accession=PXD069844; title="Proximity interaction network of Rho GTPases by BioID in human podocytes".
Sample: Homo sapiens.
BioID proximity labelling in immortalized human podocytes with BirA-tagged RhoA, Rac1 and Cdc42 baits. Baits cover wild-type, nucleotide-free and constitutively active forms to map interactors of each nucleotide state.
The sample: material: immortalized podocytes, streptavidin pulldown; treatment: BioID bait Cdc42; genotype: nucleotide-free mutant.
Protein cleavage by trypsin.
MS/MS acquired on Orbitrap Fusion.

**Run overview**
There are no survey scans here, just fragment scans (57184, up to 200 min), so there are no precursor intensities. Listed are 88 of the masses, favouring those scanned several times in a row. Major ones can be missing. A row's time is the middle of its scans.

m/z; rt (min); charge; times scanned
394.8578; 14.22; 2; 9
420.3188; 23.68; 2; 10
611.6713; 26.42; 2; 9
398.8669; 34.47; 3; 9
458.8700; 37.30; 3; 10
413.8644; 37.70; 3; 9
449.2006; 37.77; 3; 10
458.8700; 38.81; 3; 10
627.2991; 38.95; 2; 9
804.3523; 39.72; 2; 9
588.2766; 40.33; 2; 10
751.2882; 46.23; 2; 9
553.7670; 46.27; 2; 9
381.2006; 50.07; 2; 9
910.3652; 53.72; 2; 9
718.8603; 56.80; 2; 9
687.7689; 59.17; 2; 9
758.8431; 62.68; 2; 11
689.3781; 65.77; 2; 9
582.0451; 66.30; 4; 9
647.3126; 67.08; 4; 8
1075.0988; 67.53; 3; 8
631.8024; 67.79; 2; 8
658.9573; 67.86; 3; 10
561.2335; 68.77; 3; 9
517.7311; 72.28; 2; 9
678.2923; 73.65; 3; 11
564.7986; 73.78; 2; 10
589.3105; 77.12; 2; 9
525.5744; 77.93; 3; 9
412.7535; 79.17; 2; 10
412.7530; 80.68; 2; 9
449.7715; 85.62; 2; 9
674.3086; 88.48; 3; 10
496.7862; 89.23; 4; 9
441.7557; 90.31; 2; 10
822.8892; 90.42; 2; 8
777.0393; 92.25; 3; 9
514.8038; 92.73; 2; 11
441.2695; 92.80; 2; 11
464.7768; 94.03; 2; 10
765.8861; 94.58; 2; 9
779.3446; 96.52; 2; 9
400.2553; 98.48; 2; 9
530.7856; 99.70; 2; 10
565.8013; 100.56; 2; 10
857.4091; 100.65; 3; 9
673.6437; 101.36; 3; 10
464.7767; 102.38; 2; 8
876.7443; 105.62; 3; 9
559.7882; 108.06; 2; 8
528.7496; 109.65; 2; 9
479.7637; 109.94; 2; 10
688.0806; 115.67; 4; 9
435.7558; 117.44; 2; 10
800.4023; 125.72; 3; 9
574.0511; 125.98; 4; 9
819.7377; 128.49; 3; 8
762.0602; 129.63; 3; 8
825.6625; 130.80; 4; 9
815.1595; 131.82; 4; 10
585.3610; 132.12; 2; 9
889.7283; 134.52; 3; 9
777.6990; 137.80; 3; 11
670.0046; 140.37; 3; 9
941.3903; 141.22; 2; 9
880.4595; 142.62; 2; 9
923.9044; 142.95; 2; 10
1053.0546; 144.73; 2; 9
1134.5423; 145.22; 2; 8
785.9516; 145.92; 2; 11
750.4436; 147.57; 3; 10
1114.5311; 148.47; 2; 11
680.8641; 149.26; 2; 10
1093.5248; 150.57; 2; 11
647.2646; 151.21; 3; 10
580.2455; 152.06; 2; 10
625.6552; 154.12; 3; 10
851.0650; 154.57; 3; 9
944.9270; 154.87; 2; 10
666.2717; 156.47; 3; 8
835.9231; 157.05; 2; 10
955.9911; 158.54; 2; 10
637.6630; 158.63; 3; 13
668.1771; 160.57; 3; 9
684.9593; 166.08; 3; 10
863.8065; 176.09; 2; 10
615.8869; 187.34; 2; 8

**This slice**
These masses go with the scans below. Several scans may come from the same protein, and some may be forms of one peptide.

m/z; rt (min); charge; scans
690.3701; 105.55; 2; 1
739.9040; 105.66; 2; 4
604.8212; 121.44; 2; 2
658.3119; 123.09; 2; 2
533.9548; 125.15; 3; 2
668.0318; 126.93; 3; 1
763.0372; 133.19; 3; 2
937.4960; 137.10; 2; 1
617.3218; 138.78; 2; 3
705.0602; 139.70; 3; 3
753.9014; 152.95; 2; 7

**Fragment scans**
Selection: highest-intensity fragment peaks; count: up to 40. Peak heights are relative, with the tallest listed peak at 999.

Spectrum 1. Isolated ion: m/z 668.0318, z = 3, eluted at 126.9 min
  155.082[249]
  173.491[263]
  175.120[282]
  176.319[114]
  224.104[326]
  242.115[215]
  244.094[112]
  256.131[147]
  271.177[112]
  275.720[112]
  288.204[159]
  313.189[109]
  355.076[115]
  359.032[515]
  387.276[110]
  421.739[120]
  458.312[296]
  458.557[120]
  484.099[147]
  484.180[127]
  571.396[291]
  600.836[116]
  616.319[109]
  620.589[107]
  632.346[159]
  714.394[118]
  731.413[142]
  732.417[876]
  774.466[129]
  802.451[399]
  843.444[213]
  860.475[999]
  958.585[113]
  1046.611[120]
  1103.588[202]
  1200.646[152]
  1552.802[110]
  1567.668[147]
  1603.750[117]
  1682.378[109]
Ions assigned:
- 175.12: y1 +R
- 288.20: y2 +L
- 387.28: y3 +V
- 458.31: y4 +A
- 571.40: y5 +L
- 732.42: y6 +C[Carboxymethyl]
- 860.48: y7 +Q
- 1103.59: y10 +GSV
- 1200.65: y11 +P
- 600.84: y11²⁺
- 632.35: b5
- 731.41: b6 +V
- 802.45: b7 +A
- 271.18: y2-NH3
- 843.44: y7-NH3
- 714.39: b6-NH3
- 155.08: int. PG
- 224.10: int. PGS-H2O
- 242.12: int. PGS
- 244.09: int. NE
Call: KFNEIVAPGSVQC[Carboxymethyl]LAVLR
Assignment confidence: 99%

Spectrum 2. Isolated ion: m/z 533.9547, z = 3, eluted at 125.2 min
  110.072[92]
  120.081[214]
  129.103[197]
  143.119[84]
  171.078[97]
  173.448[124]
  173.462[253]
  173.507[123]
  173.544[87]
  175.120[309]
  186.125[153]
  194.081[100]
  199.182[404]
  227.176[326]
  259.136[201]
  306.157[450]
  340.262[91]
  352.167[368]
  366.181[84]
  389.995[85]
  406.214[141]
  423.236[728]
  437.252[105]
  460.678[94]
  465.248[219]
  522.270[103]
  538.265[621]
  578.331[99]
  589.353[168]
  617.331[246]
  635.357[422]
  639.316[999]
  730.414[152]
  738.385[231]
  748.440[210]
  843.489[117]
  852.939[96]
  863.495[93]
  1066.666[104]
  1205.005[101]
Ions assigned:
- 175.12: y1 +R
- 423.24: y3 +FT
- 538.27: y4 +D
- 639.32: y5 +T
- 738.39: y6 +V
- 352.17: b3 +[Formyl]-VSH
- 465.25: b4 +L
- 578.33: b5 +L
- 635.36: b6 +G
- 748.44: b7 +I
- 259.14: y2-NH3
- 406.21: y3-NH3
- 730.41: b7-H2O
- 437.25: a4
- 199.18: int. LL-CO
- 227.18: int. LL
- 110.07: Imm-H
- 120.08: Imm-F
Call: [Formyl]-VSHLLGINVTDFTR
Assignment confidence: 70%
Alternatives: VS[Formyl]HLLGINVTDFTR (prob. 15%)

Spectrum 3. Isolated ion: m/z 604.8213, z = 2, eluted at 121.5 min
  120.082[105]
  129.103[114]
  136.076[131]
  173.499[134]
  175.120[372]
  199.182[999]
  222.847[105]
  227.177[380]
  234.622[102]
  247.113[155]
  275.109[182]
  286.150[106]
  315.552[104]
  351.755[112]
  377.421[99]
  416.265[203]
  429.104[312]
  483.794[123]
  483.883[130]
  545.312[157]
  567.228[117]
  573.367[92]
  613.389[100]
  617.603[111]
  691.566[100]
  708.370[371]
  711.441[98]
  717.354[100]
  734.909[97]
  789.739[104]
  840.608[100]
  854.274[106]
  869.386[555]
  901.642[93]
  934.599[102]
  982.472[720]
Ions assigned:
- 175.12: y1 +R
- 416.27: y3 +IQ
- 545.31: y4 +E
- 708.37: y5 +Y
- 869.39: y6 +C[Carboxymethyl]
- 982.47: y7 +L
- 227.18: b2 +LI
- 286.15: y2-NH3
- 199.18: a2
- 247.11: int. LC[Carboxymethyl]-CO
- 275.11: int. LC[Carboxymethyl]
- 136.08: Imm-Y
Call: LILC[Carboxymethyl]YEIQR
Assignment confidence: 99%

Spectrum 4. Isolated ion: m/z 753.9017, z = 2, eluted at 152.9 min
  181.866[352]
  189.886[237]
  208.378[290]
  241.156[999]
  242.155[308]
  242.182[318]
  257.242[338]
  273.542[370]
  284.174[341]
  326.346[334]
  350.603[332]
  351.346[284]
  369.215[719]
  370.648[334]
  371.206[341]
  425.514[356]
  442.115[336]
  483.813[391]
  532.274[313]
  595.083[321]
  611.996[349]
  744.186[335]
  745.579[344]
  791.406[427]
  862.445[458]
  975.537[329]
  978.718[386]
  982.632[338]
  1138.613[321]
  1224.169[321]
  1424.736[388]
Ions assigned:
- 284.17: y2 +HK
- 371.21: y3 +S
- 791.41: y7
- 862.45: y8 +A
- 975.54: y9 +L
- 241.16: b2 +[Formyl]-VI
- 369.22: b3 +Q
- 532.27: b4 +Y
Call: [Formyl]-VIQYLAYVASSHK
Assignment confidence: 80%

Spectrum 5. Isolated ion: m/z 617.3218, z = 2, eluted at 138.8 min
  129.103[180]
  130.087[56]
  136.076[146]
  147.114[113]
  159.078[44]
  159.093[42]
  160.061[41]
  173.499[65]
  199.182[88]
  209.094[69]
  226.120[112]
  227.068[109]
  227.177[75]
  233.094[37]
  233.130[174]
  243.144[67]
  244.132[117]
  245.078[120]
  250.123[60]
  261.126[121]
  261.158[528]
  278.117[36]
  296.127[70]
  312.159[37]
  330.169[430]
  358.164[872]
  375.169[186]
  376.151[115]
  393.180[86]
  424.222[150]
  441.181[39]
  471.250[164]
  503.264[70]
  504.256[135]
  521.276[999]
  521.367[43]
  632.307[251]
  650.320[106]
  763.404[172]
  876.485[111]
Ions assigned:
- 147.11: y1 +K
- 261.16: y2 +N
- 424.22: y3 +Y
- 521.28: y4 +P
- 650.32: y5 +E
- 763.40: y6 +L
- 876.49: y7 +L
- 245.08: b2 +[Formyl]-TD
- 358.16: b3 +L
- 471.25: b4 +L
- 129.10: y1-H2O
- 130.09: y1-NH3
- 244.13: y2-NH3
- 503.26: y4-H2O
- 632.31: y5-H2O
- 227.07: b2-H2O
- 330.17: a3
- 199.18: int. LL-CO
- 227.18: int. LL
- 233.13: int. PY-CO
- 250.12: int. YN-CO
- 261.13: int. PY
- 278.12: int. YN
- 375.17: int. PYN
- 136.08: Imm-Y
Call: [Formyl]-TDLLLEPYNK
Assignment confidence: 90%

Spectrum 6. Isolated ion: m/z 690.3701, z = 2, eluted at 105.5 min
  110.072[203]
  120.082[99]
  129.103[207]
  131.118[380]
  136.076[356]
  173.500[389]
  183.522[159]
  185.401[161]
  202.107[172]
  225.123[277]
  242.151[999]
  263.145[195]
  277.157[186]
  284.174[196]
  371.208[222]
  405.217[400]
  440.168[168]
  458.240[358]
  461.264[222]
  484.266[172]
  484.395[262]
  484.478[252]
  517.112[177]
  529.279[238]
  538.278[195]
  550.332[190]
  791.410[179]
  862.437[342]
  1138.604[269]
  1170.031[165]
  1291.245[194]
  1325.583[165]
Ions assigned:
- 284.17: y2 +HK
- 371.21: y3 +S
- 458.24: y4 +S
- 529.28: y5 +A
- 791.41: y7 +YV
- 862.44: y8 +A
- 1138.60: y10 +YL
- 242.15: b2 +IQ
- 405.22: b3 +Y
- 129.10: y1-H2O
- 225.12: b2-NH3
- 277.16: int. YL
- 110.07: Imm-H
- 136.08: Imm-Y
Call: IQYLAYVASSHK
Assignment confidence: 99%

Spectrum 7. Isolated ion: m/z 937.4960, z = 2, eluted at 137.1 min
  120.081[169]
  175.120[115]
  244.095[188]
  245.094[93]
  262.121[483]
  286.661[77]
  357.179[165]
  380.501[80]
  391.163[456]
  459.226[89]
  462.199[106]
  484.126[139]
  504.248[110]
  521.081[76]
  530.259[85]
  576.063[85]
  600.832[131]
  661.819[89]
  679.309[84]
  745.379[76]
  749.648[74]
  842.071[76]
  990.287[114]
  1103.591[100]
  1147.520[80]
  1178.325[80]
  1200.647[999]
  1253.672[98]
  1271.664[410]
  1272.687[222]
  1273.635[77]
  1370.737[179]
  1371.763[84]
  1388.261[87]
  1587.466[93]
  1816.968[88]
Relative to scan 1, this peptide measures about 128.10 Da lighter. Shared peaks include that scan's y1, y10, y11 and y11²⁺. Moved by the same mass: scan 1's b5 to 504.25 (b4 here).
Ions assigned:
- 175.12: y1 +R
- 1103.59: y10
- 1200.65: y11 +P
- 600.83: y11²⁺
- 1370.74: y13 +VA
- 262.12: b2 +FN
- 391.16: b3 +E
- 504.25: b4 +I
- 1253.67: y12-H2O
- 245.09: b2-NH3
- 244.10: int. NE
- 357.18: int. NEI
- 120.08: Imm-F
Call: FNEIVAPGSVQC[Carboxymethyl]LAVLR
Assignment confidence: 90%

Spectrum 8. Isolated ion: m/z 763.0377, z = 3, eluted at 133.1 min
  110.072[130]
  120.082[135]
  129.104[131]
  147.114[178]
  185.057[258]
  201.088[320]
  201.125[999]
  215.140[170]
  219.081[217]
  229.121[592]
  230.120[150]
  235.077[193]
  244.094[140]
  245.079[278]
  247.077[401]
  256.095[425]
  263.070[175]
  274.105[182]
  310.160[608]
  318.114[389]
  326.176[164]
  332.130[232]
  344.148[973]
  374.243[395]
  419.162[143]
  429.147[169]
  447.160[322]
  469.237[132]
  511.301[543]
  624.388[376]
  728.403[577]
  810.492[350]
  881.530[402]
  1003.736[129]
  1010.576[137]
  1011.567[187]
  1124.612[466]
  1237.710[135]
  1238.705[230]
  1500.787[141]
Ions assigned:
- 147.11: y1 +K
- 374.24: y3 +NL
- 511.30: y4 +H
- 624.39: y5 +L
- 810.49: y7 +SV
- 881.53: y8 +A
- 1010.58: y9 +E
- 1124.61: y10 +N
- 1237.71: y11 +L
- 229.12: b2 +VE
- 344.15: b3 +D
- 129.10: y1-H2O
- 201.13: a2
- 201.09: int. AE
- 215.14: int. LT
- 219.08: int. DM-CO
- 235.08: int. TC[Carboxymethyl]-CO
- 244.09: int. NE
- 245.08: int. ED
- 247.08: int. DM
- 263.07: int. TC[Carboxymethyl]
- 318.11: int. DMA
- 332.13: int. MAE
- 447.16: int. EDMA
- 110.07: Imm-H
Call: VEDMAELTC[Carboxymethyl]LNEASVLHNLK
Assignment confidence: 99%

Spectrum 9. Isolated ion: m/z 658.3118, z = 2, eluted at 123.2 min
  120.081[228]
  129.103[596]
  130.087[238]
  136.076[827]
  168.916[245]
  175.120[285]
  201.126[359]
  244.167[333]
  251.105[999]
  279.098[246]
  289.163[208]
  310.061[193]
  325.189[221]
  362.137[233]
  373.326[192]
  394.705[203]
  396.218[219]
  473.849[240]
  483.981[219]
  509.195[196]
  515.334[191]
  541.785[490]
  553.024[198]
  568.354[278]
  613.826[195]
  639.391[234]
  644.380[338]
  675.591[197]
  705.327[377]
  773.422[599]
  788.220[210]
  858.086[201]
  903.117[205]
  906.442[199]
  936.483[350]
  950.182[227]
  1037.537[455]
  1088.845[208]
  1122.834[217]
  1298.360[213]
Ions assigned:
- 175.12: y1 +R
- 289.16: y2 +N
- 515.33: y4 +LL
- 644.38: y5 +E
- 773.42: y6 +E
- 936.48: y7 +Y
- 1037.54: y8 +T
- 279.10: b2 +DY
- 362.14: b3-H2O
- 251.11: a2
- 136.08: Imm-Y
Call: DYTYEELLNR
Assignment confidence: 99%

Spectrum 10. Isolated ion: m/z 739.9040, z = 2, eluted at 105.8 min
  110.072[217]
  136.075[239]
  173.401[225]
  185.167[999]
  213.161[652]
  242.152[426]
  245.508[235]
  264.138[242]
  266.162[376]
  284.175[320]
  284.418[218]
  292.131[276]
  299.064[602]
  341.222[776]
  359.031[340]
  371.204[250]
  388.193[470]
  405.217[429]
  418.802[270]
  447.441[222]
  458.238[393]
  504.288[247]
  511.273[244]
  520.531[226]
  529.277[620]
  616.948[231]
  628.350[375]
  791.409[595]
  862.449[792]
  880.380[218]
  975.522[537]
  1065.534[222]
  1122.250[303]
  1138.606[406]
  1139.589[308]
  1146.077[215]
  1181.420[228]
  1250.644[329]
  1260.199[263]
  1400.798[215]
Relative to scan 6, this peptide measures about 99.07 Da heavier. Recurring here: that scan's y2, y3, y4, y5, y7, y8 and y10. Shifted by that mass: scan 6's b2 to 341.22 (b3 here), b3 to 504.29 (b4 here).
Ions assigned:
- 284.18: y2 +HK
- 371.20: y3 +S
- 458.24: y4 +S
- 529.28: y5 +A
- 628.35: y6 +V
- 791.41: y7 +Y
- 862.45: y8 +A
- 975.52: y9 +L
- 1138.61: y10 +Y
- 213.16: b2 +VI
- 341.22: b3 +Q
- 504.29: b4 +Y
- 266.16: y2-H2O
- 511.27: y5-H2O
- 185.17: a2
- 242.15: int. IQ
- 264.14: int. QY-CO
- 292.13: int. QY
- 405.22: int. IQY
- 110.07: Imm-H
- 136.08: Imm-Y
Call: VIQYLAYVASSHK
Assignment confidence: 99%

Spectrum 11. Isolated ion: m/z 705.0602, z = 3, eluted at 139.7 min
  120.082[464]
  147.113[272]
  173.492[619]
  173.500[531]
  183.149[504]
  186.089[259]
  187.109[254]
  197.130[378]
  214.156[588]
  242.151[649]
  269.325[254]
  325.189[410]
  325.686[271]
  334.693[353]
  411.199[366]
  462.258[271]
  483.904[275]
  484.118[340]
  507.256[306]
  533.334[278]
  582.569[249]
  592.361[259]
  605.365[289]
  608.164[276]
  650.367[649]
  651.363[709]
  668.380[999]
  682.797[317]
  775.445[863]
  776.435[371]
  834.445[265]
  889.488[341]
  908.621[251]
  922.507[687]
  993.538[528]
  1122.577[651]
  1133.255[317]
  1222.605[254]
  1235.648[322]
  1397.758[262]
Ions assigned:
- 147.11: y1 +K
- 533.33: y4 +K[Carboxymethyl]TV
- 775.45: y7 +GNA
- 922.51: y8 +F
- 993.54: y9 +A
- 1122.58: y10 +E
- 1235.65: y11 +L
- 242.15: b2 +QL
- 668.38: b6
- 650.37: b6-H2O
- 214.16: a2
- 186.09: int. AN
- 325.19: int. NPI
- 411.20: int. QANP
- 120.08: Imm-F
Call: QLLQANPILEAFGNAK[Carboxymethyl]TVK
Assignment confidence: 70%

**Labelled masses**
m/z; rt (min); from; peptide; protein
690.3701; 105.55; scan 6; IQYLAYVASSHK; MYH9
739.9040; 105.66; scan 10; VIQYLAYVASSHK; MYH9
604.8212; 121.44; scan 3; LILC[Carboxymethyl]YEIQR; CDC42BPB
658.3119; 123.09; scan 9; DYTYEELLNR; EIF2S2
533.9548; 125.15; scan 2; [Formyl]-VSHLLGINVTDFTR (site uncertain); MYH9
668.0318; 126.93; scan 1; KFNEIVAPGSVQC[Carboxymethyl]LAVLR; CDC42BPB
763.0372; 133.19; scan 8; VEDMAELTC[Carboxymethyl]LNEASVLHNLK; MYH9 (or a close relative)
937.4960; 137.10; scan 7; FNEIVAPGSVQC[Carboxymethyl]LAVLR; CDC42BPB
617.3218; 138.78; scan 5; [Formyl]-TDLLLEPYNK; MYH9
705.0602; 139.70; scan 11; QLLQANPILEAFGNAK[Carboxymethyl]TVK (uncertain); MYH9 (or a close relative), if the peptide is right
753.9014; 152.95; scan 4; [Formyl]-VIQYLAYVASSHK (uncertain); MYH9, if the peptide is right

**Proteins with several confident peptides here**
- Scans 1, 3 and 7: 3 peptides of Serine/threonine-protein kinase MRCK beta (CDC42BPB, Q9Y5S2). These scans cover residues 1351-1359 and 1366-1383 of its 1711 residues.
- Scans 2, 5, 6, 8 and 10: 5 peptides of Myosin-9 (MYH9, P35579). These scans cover residues 83-102, 187-199, 290-299 and 374-387 of its 1960 residues. 1 of the peptides could also come from a close relative. Scans 4 and 11 may belong here too.